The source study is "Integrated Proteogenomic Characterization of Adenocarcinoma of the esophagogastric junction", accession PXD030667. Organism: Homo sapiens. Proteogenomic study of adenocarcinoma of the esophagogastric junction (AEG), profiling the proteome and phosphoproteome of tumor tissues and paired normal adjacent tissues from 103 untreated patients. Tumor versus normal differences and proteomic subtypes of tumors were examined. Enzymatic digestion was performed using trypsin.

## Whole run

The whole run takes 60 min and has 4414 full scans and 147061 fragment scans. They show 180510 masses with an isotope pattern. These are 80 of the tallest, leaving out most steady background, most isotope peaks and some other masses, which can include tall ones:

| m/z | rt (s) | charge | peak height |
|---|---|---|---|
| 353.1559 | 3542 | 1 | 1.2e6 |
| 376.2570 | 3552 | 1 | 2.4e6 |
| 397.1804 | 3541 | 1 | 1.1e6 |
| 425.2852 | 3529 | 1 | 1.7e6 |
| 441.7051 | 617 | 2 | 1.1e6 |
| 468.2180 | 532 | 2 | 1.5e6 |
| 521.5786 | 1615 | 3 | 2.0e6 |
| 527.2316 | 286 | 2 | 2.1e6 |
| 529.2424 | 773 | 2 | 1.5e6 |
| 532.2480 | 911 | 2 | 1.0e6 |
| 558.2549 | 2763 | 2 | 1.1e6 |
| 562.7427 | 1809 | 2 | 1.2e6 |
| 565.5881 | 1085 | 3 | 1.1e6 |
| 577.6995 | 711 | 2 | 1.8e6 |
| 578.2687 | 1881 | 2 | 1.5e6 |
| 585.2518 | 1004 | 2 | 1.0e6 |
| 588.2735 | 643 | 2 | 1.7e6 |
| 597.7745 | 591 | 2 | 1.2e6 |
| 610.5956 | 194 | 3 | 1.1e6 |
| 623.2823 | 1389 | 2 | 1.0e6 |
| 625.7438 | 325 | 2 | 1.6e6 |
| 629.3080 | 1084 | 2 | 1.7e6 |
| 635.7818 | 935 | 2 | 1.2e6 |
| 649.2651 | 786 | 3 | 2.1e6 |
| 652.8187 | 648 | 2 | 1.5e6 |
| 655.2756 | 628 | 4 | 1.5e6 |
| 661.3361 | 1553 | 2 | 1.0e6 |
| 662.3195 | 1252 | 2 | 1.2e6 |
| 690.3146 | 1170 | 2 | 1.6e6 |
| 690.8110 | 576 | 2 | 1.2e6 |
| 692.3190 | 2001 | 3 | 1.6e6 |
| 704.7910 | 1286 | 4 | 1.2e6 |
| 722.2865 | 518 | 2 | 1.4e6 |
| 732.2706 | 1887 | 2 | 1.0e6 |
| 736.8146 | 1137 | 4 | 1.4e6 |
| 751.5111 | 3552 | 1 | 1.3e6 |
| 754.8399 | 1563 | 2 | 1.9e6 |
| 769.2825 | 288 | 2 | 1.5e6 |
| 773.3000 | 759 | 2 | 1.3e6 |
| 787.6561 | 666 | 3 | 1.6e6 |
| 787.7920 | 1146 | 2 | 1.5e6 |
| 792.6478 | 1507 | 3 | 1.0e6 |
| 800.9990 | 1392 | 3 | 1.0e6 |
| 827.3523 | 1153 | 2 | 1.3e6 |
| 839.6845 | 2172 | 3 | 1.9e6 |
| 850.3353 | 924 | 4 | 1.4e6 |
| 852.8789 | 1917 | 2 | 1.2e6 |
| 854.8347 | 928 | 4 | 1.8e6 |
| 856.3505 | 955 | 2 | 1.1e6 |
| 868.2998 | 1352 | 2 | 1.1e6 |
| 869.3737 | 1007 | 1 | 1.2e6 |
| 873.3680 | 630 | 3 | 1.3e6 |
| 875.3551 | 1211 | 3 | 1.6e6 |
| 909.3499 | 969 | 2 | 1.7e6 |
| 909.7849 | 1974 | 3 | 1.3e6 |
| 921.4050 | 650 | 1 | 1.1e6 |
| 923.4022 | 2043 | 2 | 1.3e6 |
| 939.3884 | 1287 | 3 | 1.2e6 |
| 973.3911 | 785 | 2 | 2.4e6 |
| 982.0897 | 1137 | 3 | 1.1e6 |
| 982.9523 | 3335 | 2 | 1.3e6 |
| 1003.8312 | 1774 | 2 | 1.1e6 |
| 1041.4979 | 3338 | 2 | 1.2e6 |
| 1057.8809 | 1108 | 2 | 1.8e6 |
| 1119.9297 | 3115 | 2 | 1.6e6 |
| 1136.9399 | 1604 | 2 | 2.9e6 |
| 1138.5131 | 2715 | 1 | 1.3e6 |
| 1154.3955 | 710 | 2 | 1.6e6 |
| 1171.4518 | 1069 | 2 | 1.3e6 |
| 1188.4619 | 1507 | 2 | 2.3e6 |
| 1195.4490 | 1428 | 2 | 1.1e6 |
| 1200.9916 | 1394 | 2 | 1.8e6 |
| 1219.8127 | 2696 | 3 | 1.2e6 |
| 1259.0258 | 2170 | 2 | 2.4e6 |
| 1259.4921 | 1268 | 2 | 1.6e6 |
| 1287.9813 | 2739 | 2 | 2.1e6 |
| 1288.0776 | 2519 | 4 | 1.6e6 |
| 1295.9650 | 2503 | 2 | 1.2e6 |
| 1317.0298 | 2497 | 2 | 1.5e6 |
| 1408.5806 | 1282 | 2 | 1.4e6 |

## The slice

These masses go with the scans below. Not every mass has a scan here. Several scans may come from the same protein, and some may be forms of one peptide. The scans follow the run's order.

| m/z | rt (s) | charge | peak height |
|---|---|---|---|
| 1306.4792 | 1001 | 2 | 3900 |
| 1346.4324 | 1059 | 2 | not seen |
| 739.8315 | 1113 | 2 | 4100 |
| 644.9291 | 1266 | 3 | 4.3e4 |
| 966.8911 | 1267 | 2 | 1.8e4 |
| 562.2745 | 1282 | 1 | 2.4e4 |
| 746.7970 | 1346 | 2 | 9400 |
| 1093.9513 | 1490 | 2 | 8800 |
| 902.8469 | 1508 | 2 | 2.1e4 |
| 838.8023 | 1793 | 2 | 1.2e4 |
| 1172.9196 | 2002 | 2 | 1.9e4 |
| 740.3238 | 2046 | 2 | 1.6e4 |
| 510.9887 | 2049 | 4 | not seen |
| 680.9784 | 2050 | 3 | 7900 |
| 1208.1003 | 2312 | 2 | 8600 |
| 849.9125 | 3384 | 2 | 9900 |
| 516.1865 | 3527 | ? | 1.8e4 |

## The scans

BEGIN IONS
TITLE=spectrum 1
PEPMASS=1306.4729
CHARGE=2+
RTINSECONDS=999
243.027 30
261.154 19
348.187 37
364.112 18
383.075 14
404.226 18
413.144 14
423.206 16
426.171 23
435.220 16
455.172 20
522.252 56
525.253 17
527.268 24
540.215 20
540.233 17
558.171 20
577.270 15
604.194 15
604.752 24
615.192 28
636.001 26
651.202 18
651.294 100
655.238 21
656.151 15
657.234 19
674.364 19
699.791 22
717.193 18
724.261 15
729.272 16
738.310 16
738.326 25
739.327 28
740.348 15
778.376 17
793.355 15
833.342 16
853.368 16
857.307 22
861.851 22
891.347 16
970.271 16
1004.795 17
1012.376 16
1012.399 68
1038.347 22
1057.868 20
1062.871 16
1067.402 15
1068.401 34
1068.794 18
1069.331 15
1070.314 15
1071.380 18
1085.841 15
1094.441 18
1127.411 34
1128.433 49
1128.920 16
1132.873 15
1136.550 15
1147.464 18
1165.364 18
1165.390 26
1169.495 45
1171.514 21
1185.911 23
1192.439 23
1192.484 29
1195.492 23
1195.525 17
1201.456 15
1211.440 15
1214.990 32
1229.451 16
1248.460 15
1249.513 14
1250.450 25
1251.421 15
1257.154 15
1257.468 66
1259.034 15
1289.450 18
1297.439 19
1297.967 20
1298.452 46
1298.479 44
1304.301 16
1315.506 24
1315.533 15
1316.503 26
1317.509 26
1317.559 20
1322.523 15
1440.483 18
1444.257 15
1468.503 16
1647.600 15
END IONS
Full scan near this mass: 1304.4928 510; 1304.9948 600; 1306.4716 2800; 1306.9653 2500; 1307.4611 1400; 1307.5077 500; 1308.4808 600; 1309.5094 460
Fragment matches: 261.15 y3 | 348.19 y4 | 435.22 y5 | 522.25 y6 | 651.29 y7 | 738.33 y8 | 1012.40 y10 | 1127.41 y11 | 1315.51 y13 | 1071.38 y20++ | 1069.33 b12 | 1297.44 b14 | 1211.44 y12-NH3 | 1298.48 y13-NH3 | 1062.87 y20-NH3++ | 540.22 b8-H3PO4 | 655.24 b9-H3PO4 | 857.31 b11-H3PO4 | 1165.39 b13-NH3 | 1468.50 b16-NH3 | 1257.47 p-H3PO4++ | 1297.97 p-NH3++ | 1316.50 y13 iso1 | 1317.51 y13 iso2
Rank 1: GGGAGGNS[Phospho]DSDNLDSTDC[Carbamidomethyl]NSESSSGGK
Estimated confidence: tentative, 60%
Other possibilities: GGGAGGNSDS[Phospho]DNLDSTDC[Carbamidomethyl]NSESSSGGK [tentative, 40%]

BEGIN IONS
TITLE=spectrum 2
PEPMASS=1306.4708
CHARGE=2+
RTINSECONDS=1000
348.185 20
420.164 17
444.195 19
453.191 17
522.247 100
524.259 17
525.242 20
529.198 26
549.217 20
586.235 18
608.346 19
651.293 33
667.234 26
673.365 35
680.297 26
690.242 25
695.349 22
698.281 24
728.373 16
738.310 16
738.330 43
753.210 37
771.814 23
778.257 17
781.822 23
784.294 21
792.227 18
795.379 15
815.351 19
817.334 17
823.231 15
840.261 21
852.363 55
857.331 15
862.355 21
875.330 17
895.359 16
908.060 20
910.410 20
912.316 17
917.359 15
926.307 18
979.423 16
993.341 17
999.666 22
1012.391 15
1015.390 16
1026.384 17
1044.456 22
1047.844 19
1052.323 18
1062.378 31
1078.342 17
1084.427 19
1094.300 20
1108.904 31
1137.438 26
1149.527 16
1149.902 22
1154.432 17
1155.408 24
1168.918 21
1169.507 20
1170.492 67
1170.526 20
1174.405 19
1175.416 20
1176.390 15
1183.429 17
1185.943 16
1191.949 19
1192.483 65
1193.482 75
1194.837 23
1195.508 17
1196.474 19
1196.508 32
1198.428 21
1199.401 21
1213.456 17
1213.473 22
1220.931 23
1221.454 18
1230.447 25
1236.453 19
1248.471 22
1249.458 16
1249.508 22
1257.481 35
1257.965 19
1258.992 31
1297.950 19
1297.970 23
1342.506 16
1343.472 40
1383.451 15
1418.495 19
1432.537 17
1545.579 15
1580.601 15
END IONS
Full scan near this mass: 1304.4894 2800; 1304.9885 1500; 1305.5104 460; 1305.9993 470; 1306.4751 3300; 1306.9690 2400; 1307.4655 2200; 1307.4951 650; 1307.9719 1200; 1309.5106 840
Fragment matches: 348.19 y4 | 522.25 y6 | 651.29 y7 | 738.33 y8 | 852.36 y9 | 1012.39 y10 | 1220.93 y24++ | 1249.46 y25++ | 1062.38 y20-H2O++ | 1176.39 y23-H2O++ | 1084.43 b13-H2O | 1257.48 p-H3PO4++ | 1297.95 p-NH3++
Rank 1: GGGAGGNSDSDNLDS[Phospho]TDC[Carbamidomethyl]NSESSSGGK
Estimated confidence: tentative, 50%
Other possibilities: GGGAGGNSDSDNLDST[Phospho]DC[Carbamidomethyl]NSESSSGGK [doubtful, 15%]; GGGAGGNS[Phospho]DSDNLDSTDC[Carbamidomethyl]NSESSSGGK [doubtful, 10%]; GGGAGGNSDS[Phospho]DNLDSTDC[Carbamidomethyl]NSESSSGGK [doubtful, 10%]

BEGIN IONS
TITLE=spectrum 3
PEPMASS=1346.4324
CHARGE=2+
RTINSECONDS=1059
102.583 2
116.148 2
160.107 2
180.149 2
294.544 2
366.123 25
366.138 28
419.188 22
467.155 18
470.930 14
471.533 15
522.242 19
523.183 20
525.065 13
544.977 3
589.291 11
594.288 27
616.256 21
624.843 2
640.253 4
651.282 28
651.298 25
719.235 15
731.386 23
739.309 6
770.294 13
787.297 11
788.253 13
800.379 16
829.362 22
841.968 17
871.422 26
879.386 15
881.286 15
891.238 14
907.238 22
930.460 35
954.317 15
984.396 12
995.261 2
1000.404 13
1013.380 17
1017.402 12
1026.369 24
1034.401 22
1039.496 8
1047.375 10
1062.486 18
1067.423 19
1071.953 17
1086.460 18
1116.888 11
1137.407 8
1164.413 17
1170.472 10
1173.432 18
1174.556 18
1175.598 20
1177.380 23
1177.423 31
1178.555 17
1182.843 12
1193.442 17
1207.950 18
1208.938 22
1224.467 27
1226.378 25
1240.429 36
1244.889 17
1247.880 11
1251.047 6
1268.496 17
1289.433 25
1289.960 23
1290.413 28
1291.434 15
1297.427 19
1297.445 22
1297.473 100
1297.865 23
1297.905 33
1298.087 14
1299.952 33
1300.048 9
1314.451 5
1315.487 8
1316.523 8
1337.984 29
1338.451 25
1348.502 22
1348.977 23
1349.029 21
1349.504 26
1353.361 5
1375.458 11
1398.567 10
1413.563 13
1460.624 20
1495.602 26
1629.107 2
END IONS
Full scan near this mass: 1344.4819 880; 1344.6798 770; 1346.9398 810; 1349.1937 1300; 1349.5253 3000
Fragment matches: 522.24 y6 | 651.30 y7 | 1289.43 y25++ | 1290.41 y12-H2O | 1291.43 y12-NH3 | 1240.43 y25-H3PO4++ | 1297.47 p-H3PO4++
Rank 1: GGGAGGNSDSDNLDS[Phospho]TDC[Carbamidomethyl]NS[Phospho]ESSSGGK
Estimated confidence: doubtful, 15%
Other possibilities: GGGAGGNSDSDNLDST[Phospho]DC[Carbamidomethyl]NS[Phospho]ESSSGGK [doubtful, 15%]; GGGAGGNS[Phospho]DSDNLDSTDC[Carbamidomethyl]NS[Phospho]ESSSGGK [doubtful, 5%]; something unlisted [leaning, 65%]

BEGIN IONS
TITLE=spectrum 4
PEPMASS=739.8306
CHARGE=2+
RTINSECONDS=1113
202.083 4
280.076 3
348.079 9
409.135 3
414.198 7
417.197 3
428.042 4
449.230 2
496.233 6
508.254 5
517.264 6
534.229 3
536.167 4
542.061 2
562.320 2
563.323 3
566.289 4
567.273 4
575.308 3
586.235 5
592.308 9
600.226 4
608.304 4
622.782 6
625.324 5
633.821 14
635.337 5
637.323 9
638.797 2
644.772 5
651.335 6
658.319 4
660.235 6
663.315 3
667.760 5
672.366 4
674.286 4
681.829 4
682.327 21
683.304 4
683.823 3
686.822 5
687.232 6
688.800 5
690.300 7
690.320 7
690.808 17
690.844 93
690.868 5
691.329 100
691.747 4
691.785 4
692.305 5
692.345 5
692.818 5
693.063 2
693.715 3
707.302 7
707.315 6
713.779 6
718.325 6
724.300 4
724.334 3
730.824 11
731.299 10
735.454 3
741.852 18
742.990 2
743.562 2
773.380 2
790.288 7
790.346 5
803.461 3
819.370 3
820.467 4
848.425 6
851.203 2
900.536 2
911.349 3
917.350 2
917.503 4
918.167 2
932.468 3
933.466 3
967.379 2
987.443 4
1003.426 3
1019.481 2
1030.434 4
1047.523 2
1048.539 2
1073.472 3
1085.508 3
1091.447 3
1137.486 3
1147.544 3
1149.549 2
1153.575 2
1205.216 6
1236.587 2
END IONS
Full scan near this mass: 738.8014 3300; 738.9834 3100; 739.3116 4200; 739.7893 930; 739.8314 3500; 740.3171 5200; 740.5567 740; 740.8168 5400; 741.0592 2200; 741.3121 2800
Fragment matches: 449.23 y4 | 562.32 y5 | 803.46 y7 | 917.50 y8 | 592.31 y10++ | 917.35 b7 | 1030.43 b8 | 672.37 y6-H2O | 633.82 y11-H3PO4++ | 819.37 b7-H3PO4 | 1019.48 b9-H3PO4 | 1147.54 b10-H3PO4 | 690.84 p-H3PO4++ | 730.82 p-H2O++
Rank 1: NT[Phospho]HENIQLSQSK
Estimated confidence: confident, 99%

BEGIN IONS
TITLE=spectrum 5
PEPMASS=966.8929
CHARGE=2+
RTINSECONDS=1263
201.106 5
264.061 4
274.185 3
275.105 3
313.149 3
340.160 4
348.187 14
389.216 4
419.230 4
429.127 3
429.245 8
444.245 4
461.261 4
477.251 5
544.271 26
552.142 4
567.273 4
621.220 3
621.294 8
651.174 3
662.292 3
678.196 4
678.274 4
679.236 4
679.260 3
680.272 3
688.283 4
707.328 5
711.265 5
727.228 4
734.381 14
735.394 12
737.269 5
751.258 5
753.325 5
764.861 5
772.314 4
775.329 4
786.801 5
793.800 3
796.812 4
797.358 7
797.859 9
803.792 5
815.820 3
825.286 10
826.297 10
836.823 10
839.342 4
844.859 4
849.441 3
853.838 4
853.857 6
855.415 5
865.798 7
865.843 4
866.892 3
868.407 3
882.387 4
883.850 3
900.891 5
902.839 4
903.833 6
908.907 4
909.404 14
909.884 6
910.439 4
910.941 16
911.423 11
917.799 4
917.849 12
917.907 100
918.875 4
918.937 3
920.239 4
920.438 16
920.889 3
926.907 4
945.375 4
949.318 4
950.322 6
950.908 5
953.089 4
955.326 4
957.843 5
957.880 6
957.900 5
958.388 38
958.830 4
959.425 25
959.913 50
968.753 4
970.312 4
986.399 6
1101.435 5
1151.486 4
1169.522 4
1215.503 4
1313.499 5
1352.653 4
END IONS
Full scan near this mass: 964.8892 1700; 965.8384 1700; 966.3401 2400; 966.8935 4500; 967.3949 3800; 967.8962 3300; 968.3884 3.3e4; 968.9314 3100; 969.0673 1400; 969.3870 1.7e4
Fragment matches: 348.19 y3 | 461.26 y4 | 621.29 y5 | 734.38 y6 | 902.84 y15++ | 429.25 b4 | 544.27 b5 | 711.27 b6 | 826.30 b7 | 955.33 b8 | 836.82 b14++ | 444.25 y4-NH3 | 853.86 y15-H3PO4++ | 986.40 b9-H3PO4 | 1101.44 b10-H3PO4 | 844.86 b15-H3PO4++ | 917.91 p-H3PO4++ | 957.90 p-H2O++ | 958.39 p-NH3++
Rank 1: KKGDDS[Phospho]DEEDLC[Carbamidomethyl]ISNK
Estimated confidence: confident, 99%

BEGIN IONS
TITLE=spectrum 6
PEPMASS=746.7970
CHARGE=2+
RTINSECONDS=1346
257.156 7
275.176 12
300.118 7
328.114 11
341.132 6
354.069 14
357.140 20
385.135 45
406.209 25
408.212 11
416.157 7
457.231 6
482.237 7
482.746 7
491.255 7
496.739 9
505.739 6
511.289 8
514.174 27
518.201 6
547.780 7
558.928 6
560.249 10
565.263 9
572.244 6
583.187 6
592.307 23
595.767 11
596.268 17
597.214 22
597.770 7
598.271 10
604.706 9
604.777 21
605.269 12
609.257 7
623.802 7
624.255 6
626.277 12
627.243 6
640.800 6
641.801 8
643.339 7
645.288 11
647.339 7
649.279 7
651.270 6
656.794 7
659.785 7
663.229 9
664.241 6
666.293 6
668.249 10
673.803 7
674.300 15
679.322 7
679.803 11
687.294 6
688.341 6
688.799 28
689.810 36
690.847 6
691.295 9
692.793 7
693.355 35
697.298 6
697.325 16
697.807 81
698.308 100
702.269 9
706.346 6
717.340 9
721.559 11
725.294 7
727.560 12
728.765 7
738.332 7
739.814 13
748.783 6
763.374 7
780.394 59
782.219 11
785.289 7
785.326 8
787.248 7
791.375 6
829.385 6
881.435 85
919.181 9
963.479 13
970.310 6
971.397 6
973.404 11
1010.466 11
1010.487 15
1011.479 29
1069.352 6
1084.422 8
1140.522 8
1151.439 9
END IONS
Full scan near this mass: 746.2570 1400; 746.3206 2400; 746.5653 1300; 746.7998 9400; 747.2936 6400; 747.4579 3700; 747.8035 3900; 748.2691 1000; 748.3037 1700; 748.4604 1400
Fragment matches: 275.18 y2 | 406.21 y3 | 592.31 y5 | 693.36 y6 | 780.39 y7 | 881.44 y8 | 1010.49 y9 | 505.74 y9++ | 354.07 b3 | 763.37 y7-NH3 | 496.74 y9-H2O++ | 604.78 y11-H3PO4++ | 385.14 b4-H3PO4 | 514.17 b5-H3PO4 | 702.27 b7-H3PO4 | 782.22 b7-H2O | 970.31 b9-H2O | 1069.35 b10-H2O | 697.81 p-H3PO4++ | 698.31 p-H3PO4++ iso1
Rank 1: DAS[Phospho]EETSTSVMQK
Estimated confidence: confident, 99%

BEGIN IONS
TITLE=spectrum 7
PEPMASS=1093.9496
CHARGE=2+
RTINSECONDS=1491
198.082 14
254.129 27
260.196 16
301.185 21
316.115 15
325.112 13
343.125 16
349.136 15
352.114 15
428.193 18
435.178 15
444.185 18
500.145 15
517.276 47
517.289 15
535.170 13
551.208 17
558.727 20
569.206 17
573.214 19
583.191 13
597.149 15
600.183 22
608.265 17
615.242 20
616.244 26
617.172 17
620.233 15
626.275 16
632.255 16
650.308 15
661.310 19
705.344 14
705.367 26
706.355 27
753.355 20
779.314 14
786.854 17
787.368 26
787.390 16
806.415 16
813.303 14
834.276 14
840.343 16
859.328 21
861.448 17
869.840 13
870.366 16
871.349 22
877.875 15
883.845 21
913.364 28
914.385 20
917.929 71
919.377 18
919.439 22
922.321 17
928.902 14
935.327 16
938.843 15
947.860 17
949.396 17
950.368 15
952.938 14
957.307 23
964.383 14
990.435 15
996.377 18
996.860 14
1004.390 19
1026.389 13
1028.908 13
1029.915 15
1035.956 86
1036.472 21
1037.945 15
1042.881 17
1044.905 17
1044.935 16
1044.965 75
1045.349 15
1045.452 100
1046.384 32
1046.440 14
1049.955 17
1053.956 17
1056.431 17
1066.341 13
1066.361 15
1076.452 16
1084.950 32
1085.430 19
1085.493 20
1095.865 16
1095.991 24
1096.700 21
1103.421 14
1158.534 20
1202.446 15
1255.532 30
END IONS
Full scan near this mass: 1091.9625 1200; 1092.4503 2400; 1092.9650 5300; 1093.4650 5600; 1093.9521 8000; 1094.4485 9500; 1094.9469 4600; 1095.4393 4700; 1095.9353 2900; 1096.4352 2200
Fragment matches: 260.20 y2 | 517.28 y4 | 705.37 y6 | 861.45 y8 | 786.85 y15++ | 787.39 y7-NH3 | 343.13 b4-H3PO4 | 597.15 b6-H2O | 1044.97 p-H3PO4++ | 1084.95 p-H2O++ | 1085.43 p-NH3++
Rank 1: S[Phospho]SGESSPSEHSSSGVSTPC[Carbamidomethyl]LK
Estimated confidence: tentative, 60%
Other possibilities: SSGESS[Phospho]PSEHSSSGVSTPC[Carbamidomethyl]LK [doubtful, 15%]; SSGESSPSEHS[Phospho]SSGVSTPC[Carbamidomethyl]LK [doubtful, 5%]; something unlisted [doubtful, 20%]

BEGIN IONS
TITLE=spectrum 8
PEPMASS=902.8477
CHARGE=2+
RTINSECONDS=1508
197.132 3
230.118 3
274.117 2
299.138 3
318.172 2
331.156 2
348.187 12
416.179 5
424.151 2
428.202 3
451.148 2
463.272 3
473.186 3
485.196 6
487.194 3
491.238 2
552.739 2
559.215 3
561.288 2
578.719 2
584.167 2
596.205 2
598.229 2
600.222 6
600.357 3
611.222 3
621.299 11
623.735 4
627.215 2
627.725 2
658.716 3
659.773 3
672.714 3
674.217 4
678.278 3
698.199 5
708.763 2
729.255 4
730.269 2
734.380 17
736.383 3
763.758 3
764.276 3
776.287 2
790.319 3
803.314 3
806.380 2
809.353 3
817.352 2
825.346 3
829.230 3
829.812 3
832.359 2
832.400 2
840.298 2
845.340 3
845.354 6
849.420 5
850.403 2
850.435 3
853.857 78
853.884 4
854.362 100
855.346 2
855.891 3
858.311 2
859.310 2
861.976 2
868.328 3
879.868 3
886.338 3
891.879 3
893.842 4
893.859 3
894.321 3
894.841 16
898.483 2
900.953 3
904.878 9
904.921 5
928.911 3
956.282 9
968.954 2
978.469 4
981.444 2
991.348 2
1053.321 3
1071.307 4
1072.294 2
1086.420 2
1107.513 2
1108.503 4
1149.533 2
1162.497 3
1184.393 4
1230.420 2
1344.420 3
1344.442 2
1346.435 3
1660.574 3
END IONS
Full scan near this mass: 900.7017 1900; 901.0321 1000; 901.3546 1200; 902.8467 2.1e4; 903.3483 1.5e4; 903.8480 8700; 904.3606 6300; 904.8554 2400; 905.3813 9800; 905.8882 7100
Against scan 5, this peptide measures about 128.09 Da lighter. Recurring here: scan 5's y3, y5 and y6. Moved by the same mass: that scan's b5 to 416.18 (b4 here), b7 to 698.20 (b6 here).
Fragment matches: 348.19 y3 | 621.30 y5 | 734.38 y6 | 849.42 y7 | 978.47 y8 | 1107.51 y9 | 416.18 b4 | 698.20 b6 | 956.28 b8 | 1071.31 b9 | 1184.39 b10 | 1344.42 b11 | 672.71 b11++ | 729.26 b12++ | 331.16 y3-NH3 | 485.20 b5-H3PO4 | 600.22 b6-H3PO4 | 858.31 b8-H3PO4 | 1086.42 b10-H3PO4 | 623.74 b11-H3PO4++ | 763.76 b13-H2O++ | 853.86 p-H3PO4++ | 893.84 p-H2O++ | 894.32 p-NH3++ | 854.36 p-H3PO4++ iso1 | 859.31 b8-H3PO4 iso1
Rank 1: KGDDS[Phospho]DEEDLC[Carbamidomethyl]ISNK
Estimated confidence: confident, 99%

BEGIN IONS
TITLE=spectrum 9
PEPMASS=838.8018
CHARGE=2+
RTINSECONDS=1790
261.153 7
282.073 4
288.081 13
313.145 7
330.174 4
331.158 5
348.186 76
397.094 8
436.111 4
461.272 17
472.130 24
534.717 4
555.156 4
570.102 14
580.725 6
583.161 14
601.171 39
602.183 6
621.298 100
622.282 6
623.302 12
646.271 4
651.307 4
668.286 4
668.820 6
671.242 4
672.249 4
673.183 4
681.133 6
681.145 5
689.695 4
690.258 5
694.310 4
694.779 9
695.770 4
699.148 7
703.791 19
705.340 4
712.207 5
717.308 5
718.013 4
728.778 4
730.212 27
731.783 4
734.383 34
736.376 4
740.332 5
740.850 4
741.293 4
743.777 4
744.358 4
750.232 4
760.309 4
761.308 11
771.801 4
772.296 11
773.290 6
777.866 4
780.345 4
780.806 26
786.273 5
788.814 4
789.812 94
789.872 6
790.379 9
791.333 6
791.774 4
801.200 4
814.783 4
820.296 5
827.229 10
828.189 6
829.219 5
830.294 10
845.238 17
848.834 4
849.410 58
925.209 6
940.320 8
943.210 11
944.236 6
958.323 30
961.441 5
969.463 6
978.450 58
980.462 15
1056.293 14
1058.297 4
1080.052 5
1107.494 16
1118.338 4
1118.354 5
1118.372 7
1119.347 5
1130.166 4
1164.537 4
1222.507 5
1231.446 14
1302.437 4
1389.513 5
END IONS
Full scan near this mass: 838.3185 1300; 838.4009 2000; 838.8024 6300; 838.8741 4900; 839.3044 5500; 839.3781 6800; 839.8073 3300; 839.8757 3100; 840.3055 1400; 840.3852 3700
Against scan 8, this peptide measures about 128.09 Da lighter. Recurring here: that scan's y3, y5, y6, y7, y8 and y9. Shifted by that mass: scan 8's b4 to 288.08 (b3 here), b6 to 570.10 (b5 here), b8 to 828.19 (b7 here), b9 to 943.21 (b8 here), b10 to 1056.29 (b9 here).
Fragment matches: 261.15 y2 | 348.19 y3 | 461.27 y4 | 621.30 y5 | 734.38 y6 | 849.41 y7 | 978.45 y8 | 1107.49 y9 | 1222.51 y10 | 1389.51 y11 | 288.08 b3 | 570.10 b5 | 699.15 b6 | 828.19 b7 | 943.21 b8 | 1056.29 b9 | 330.17 y3-H2O | 331.16 y3-NH3 | 646.27 y11-H3PO4++ | 703.79 y12-H3PO4++ | 743.78 y12-H2O++ | 761.31 y13-H3PO4++ | 472.13 b5-H3PO4 | 601.17 b6-H3PO4 | 681.15 b6-H2O | 730.21 b7-H3PO4 | 845.24 b8-H3PO4 | 925.21 b8-H2O | 958.32 b9-H3PO4 | 1118.35 b10-H3PO4 | 1231.45 b11-H3PO4 | 789.81 p-H3PO4++ | 830.29 p-NH3++
Rank 1: GDDS[Phospho]DEEDLC[Carbamidomethyl]ISNK
Estimated confidence: confident, 99%

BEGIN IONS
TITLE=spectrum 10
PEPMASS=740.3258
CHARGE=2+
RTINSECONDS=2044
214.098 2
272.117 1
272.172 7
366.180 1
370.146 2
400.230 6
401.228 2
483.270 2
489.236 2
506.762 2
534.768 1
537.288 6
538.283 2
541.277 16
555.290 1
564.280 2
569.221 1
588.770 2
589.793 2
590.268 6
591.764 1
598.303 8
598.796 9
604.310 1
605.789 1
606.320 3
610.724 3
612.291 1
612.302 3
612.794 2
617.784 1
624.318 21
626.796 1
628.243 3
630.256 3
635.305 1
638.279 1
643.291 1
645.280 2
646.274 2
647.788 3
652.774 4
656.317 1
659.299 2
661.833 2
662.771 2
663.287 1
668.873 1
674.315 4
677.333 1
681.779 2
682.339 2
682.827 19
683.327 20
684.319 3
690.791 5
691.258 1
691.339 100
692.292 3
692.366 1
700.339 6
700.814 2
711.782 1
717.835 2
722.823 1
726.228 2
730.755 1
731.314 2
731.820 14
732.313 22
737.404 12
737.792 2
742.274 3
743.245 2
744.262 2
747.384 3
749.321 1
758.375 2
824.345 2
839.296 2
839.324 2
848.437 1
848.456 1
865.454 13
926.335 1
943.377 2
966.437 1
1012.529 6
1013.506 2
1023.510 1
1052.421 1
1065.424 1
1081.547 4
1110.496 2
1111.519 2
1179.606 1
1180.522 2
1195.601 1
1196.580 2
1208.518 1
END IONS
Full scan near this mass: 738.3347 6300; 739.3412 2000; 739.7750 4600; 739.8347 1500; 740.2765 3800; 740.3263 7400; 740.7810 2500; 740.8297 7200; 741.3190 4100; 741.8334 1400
Fragment matches: 272.17 y2 | 400.23 y3 | 537.29 y4 | 624.32 y5 | 737.40 y6 | 865.45 y7 | 1012.53 y8 | 506.76 y8++ | 590.27 y9++ | 743.25 b5 | 943.38 b7 | 848.44 y7-NH3 | 1081.55 y9-H3PO4 | 541.28 y9-H3PO4++ | 1195.60 y10-H3PO4 | 598.30 y10-H3PO4++ | 638.28 y10-H2O++ | 370.15 b3-H3PO4 | 645.28 b5-H3PO4 | 726.23 b5-NH3 | 839.32 b6-NH3 | 926.34 b7-NH3 | 1110.50 b9-H3PO4 | 691.34 p-H3PO4++ | 731.31 p-H2O++ | 731.82 p-NH3++
Rank 1: WNS[Phospho]FQLSHQPR
Estimated confidence: confident, 99%

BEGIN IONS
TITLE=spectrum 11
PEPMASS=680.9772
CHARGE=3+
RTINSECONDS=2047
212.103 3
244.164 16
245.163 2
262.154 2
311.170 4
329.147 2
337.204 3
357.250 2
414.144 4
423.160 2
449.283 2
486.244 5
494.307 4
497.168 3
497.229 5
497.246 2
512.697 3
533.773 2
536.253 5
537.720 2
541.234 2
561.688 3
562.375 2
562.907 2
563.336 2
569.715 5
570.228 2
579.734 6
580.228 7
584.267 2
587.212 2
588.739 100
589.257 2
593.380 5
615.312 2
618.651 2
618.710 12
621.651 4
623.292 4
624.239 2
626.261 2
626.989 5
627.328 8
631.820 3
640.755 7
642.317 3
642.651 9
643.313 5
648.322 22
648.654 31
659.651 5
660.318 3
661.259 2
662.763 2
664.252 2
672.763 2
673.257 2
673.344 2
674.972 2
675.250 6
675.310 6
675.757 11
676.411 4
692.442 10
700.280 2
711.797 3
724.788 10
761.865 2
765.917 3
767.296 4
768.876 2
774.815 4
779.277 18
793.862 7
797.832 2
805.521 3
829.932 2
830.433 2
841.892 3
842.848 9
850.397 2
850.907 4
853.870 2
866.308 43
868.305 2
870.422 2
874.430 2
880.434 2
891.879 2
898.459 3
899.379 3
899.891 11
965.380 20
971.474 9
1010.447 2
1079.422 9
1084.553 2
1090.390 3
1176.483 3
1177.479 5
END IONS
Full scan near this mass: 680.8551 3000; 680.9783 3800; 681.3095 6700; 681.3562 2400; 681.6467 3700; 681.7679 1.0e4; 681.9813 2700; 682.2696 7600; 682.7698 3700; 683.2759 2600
Fragment matches: 244.16 y2 | 357.25 y3 | 494.31 y4 | 593.38 y5 | 692.44 y6 | 805.52 y7 | 414.14 b3 | 497.17 b7++ | 561.69 b8++ | 618.71 b9++ | 675.25 b10++ | 724.79 b11++ | 842.85 b13++ | 899.38 b14++ | 829.93 y14-H3PO4++ | 870.42 y14-NH3++ | 898.46 y15-H3PO4++ | 767.30 b6-H3PO4 | 512.70 b8-H3PO4++ | 569.72 b9-H3PO4++ | 626.26 b10-H3PO4++ | 793.86 b13-H3PO4++ | 850.40 b14-H3PO4++ | 648.32 p-H3PO4+++ | 659.65 p-CH4SO+++ | 674.97 p-H2O+++ | 675.31 p-NH3+++ | 449.28 internal LVVH | 648.65 p-H3PO4+++ iso1 | 830.43 y14-H3PO4++ iso1
Rank 1: M[Oxidation]HEFHS[Phospho]QENLVVHIPK
Estimated confidence: confident, 99%

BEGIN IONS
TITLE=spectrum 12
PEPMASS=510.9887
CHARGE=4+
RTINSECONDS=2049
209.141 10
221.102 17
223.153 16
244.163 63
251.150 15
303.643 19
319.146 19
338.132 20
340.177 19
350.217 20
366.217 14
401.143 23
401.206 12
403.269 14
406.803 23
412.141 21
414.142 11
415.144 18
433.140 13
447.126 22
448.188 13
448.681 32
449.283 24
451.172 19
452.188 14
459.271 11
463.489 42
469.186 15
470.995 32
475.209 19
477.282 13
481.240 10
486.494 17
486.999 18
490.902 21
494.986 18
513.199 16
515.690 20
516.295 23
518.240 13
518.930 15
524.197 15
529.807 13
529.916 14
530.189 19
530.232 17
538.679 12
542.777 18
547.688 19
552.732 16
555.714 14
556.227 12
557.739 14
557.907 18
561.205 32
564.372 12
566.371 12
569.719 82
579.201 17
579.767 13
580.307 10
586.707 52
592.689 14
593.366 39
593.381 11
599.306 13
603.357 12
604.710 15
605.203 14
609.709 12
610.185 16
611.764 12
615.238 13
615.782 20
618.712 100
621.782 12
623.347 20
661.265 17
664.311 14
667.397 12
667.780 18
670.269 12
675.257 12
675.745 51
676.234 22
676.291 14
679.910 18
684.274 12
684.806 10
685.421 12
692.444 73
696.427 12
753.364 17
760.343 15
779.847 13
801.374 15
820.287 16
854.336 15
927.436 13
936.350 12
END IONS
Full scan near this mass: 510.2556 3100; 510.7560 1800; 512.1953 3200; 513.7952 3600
Same neutral mass as scan 11, at another charge and at about the same time. Recurring here: that scan's b3, b9++, b10++, y2, y5 and y6.
Fragment matches: 244.16 y2 | 593.38 y5 | 692.44 y6 | 403.27 y7++ | 414.14 b3 | 561.21 b4 | 433.14 b6++ | 618.71 b9++ | 675.26 b10++ | 477.28 y4-NH3 | 516.30 y9-NH3++ | 623.35 y11-H3PO4++ | 221.10 b2-CH4SO | 448.19 b7-H3PO4++ | 569.72 b9-H3PO4++ | 609.71 b9-H2O++ | 486.49 p-H3PO4++++ | 350.22 internal VHI
Rank 1: M[Oxidation]HEFHS[Phospho]QENLVVHIPK
Estimated confidence: confident, 99%

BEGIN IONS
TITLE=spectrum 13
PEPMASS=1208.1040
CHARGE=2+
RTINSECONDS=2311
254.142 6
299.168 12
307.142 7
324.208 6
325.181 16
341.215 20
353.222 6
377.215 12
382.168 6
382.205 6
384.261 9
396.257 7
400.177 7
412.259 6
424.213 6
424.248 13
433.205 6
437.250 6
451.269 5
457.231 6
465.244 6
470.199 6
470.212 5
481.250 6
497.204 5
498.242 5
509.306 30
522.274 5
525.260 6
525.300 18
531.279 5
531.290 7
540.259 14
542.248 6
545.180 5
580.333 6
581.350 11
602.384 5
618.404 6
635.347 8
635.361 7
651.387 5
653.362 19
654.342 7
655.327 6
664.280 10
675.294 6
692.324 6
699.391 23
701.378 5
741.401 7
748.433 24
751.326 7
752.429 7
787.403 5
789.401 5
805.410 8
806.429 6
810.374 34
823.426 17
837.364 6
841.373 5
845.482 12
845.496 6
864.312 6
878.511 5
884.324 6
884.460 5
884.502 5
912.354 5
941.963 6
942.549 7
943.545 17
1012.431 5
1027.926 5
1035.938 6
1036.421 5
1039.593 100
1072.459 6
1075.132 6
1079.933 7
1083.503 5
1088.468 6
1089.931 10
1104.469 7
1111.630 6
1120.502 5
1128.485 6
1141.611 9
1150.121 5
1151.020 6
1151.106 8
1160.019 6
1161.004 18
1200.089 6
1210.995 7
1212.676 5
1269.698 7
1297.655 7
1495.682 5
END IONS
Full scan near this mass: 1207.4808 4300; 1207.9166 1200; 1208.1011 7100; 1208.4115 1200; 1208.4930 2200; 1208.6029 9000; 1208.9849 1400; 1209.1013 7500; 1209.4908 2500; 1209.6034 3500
Fragment matches: 341.22 y3 | 412.26 y4 | 509.31 y5 | 651.39 y7 | 748.43 y8 | 845.48 y9 | 942.55 y10 | 1039.59 y11 | 325.18 b4 | 424.25 b5 | 525.30 b6 | 653.36 b8 | 635.35 b8-H2O | 823.43 b10-H3PO4 | 396.26 a5 | 531.29 internal PPPPAA
Rank 1: GPVAVTGAST[Phospho]PEGTAPPPPAAPAPPK
Estimated confidence: leaning, 65%
Other possibilities: GPVAVTGAS[Phospho]TPEGTAPPPPAAPAPPK [doubtful, 20%]; GPVAVTGASTPEGT[Phospho]APPPPAAPAPPK [doubtful, 10%]

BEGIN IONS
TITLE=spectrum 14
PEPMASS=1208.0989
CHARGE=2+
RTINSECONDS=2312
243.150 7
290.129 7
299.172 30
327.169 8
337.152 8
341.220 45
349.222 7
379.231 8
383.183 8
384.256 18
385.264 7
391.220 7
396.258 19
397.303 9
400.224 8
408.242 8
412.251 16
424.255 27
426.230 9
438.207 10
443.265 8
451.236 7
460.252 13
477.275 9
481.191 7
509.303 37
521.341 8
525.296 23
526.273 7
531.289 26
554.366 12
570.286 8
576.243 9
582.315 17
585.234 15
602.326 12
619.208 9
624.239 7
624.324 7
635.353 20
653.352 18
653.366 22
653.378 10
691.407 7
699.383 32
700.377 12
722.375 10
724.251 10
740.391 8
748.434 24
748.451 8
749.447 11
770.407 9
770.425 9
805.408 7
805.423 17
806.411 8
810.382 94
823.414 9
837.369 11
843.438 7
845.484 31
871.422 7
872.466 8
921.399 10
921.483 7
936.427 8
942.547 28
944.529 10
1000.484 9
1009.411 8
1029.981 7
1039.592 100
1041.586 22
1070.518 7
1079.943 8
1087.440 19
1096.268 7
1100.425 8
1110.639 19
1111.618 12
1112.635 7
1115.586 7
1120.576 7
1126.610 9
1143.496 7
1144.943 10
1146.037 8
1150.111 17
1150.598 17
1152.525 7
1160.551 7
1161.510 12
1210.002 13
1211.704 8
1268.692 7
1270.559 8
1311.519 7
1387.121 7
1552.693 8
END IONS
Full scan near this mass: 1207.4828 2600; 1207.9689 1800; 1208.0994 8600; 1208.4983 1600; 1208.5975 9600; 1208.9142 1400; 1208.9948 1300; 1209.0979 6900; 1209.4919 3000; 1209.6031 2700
Fragment matches: 341.22 y3 | 412.25 y4 | 509.30 y5 | 748.43 y8 | 845.48 y9 | 942.55 y10 | 1039.59 y11 | 1110.64 y12 | 1268.69 y14 | 699.38 y15++ | 424.26 b5 | 525.30 b6 | 582.32 b7 | 653.37 b8 | 740.39 b9 | 921.40 b10 | 635.35 b8-H2O | 722.38 b9-H2O | 1552.69 b17-H2O | 396.26 a5 | 460.25 internal PPPPA | 531.29 internal PPPPAA
Rank 1: GPVAVTGAST[Phospho]PEGTAPPPPAAPAPPK
Estimated confidence: fairly confident, 90%
Other possibilities: GPVAVTGAS[Phospho]TPEGTAPPPPAAPAPPK [doubtful, 5%]

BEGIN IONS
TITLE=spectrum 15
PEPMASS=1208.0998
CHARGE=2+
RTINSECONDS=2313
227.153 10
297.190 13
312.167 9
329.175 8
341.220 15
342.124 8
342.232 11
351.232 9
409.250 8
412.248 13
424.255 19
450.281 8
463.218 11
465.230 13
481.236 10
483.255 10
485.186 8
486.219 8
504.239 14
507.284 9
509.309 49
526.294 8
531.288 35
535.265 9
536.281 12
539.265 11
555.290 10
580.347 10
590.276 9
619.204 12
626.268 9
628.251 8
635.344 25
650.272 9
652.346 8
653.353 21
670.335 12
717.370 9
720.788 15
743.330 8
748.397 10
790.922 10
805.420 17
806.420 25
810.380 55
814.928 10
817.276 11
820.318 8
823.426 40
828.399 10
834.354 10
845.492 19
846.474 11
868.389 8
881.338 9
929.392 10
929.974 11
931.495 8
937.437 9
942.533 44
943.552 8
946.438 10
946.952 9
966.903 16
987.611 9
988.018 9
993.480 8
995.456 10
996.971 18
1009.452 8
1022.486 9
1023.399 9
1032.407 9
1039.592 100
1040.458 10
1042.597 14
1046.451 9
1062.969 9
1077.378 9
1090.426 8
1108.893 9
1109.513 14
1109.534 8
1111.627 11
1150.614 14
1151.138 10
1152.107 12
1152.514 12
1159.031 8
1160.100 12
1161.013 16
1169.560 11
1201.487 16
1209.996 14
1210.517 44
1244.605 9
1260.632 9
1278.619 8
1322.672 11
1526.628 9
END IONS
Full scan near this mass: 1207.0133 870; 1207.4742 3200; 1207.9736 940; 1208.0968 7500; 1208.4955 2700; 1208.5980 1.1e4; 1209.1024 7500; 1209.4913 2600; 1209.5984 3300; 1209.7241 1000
Fragment matches: 341.22 y3 | 412.25 y4 | 509.31 y5 | 580.35 y6 | 845.49 y9 | 942.53 y10 | 1039.59 y11 | 424.26 b5 | 653.35 b8 | 937.44 y20-NH3++ | 507.28 b6-H2O | 635.34 b8-H2O | 823.43 b10-H3PO4 | 1278.62 b15-H3PO4 | 531.29 internal PPPPAA
Rank 1: GPVAVTGAST[Phospho]PEGTAPPPPAAPAPPK
Estimated confidence: tentative, 40%
Other possibilities: GPVAVTGAS[Phospho]TPEGTAPPPPAAPAPPK [doubtful, 25%]; GPVAVTGASTPEGT[Phospho]APPPPAAPAPPK [doubtful, 25%]

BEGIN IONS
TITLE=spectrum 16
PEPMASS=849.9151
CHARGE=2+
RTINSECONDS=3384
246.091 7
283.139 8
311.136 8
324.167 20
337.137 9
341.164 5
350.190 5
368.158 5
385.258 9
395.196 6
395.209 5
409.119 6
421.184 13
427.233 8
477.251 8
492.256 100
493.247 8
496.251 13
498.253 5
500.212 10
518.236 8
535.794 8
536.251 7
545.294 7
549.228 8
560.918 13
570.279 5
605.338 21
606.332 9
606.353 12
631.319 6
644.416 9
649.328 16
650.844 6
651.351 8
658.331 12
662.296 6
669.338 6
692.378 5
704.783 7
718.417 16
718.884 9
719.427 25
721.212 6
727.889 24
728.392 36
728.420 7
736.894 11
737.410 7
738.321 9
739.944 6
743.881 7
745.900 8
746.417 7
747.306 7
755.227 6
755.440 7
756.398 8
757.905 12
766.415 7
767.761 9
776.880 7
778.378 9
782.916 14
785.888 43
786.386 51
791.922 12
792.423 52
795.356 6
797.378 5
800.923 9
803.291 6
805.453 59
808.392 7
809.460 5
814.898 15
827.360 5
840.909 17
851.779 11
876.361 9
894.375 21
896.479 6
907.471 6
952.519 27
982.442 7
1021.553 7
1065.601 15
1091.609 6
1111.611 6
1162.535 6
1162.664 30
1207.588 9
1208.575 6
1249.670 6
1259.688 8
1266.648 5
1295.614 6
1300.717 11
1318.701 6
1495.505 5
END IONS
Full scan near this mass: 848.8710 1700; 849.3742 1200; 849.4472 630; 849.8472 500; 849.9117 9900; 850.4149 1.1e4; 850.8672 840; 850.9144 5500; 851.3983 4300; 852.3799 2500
Fragment matches: 395.21 y3 | 492.26 y4 | 605.34 y5 | 718.42 y6 | 805.45 y7 | 952.52 y8 | 1065.60 y9 | 1162.66 y10 | 785.89 y14++ | 283.14 b4 | 747.31 b8 | 894.38 b9 | 1207.59 b12 | 1318.70 y12-H3PO4 | 736.89 y14-H3PO4++ | 776.88 y14-H2O++ | 536.25 b7-H3PO4 | 649.33 b8-H3PO4 | 876.36 b9-H2O | 800.92 p-H3PO4++ | 840.91 p-H2O++ | 786.39 y14++ iso1
Rank 1: AGPGSS[Phospho]PLFSLLPGYR
Estimated confidence: leaning, 75%
Other possibilities: AGPGS[Phospho]SPLFSLLPGYR [doubtful, 25%]

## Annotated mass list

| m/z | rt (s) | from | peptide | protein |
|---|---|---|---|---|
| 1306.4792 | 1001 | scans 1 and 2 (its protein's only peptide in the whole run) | GGGAGGNS[Phospho]DSDNLDSTDC[Carbamidomethyl]NSESSSGGK (site uncertain) | ANKHD1 (rests on one peptide) |
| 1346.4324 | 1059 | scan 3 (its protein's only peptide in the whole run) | GGGAGGNSDSDNLDS[Phospho]TDC[Carbamidomethyl]NS[Phospho]ESSSGGK (only a guess) | ANKHD1, if the peptide is right (rests on one peptide) |
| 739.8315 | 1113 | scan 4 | NT[Phospho]HENIQLSQSK | MBOAT2 |
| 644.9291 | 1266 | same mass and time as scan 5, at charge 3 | KKGDDS[Phospho]DEEDLC[Carbamidomethyl]ISNK | STARD13 |
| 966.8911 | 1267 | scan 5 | KKGDDS[Phospho]DEEDLC[Carbamidomethyl]ISNK | STARD13 |
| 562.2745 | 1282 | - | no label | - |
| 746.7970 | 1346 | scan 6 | DAS[Phospho]EETSTSVMQK | SMG9 |
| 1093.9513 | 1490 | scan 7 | S[Phospho]SGESSPSEHSSSGVSTPC[Carbamidomethyl]LK (uncertain) | STARD13, if the peptide is right |
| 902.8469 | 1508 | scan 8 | KGDDS[Phospho]DEEDLC[Carbamidomethyl]ISNK | STARD13 |
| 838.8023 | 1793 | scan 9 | GDDS[Phospho]DEEDLC[Carbamidomethyl]ISNK | STARD13 |
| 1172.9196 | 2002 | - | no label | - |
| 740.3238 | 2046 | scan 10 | WNS[Phospho]FQLSHQPR | STARD13 |
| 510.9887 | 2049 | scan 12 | M[Oxidation]HEFHS[Phospho]QENLVVHIPK | STARD13 |
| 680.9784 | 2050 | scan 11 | M[Oxidation]HEFHS[Phospho]QENLVVHIPK | STARD13 |
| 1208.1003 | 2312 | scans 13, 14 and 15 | GPVAVTGAST[Phospho]PEGTAPPPPAAPAPPK (site uncertain) | SMG9 |
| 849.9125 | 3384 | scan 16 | AGPGSS[Phospho]PLFSLLPGYR (site uncertain) | SMG9 |
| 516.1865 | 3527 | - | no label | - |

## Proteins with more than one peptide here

- Scans 5, 8, 9, 10, 11 and 12: 5 peptides of StAR-related lipid transfer protein 13 (STARD13, Q9Y3M8). These scans cover residues 128-143, 384-399 and 587-597 of its 1113 residues. Scan 7 may belong here too.
- Scans 6, 13, 14, 15 and 16: 3 peptides of Nonsense-mediated mRNA decay factor SMG9 (SMG9, Q9H0W8). These scans cover residues 51-63, 109-134 and 446-461 of its 520 residues.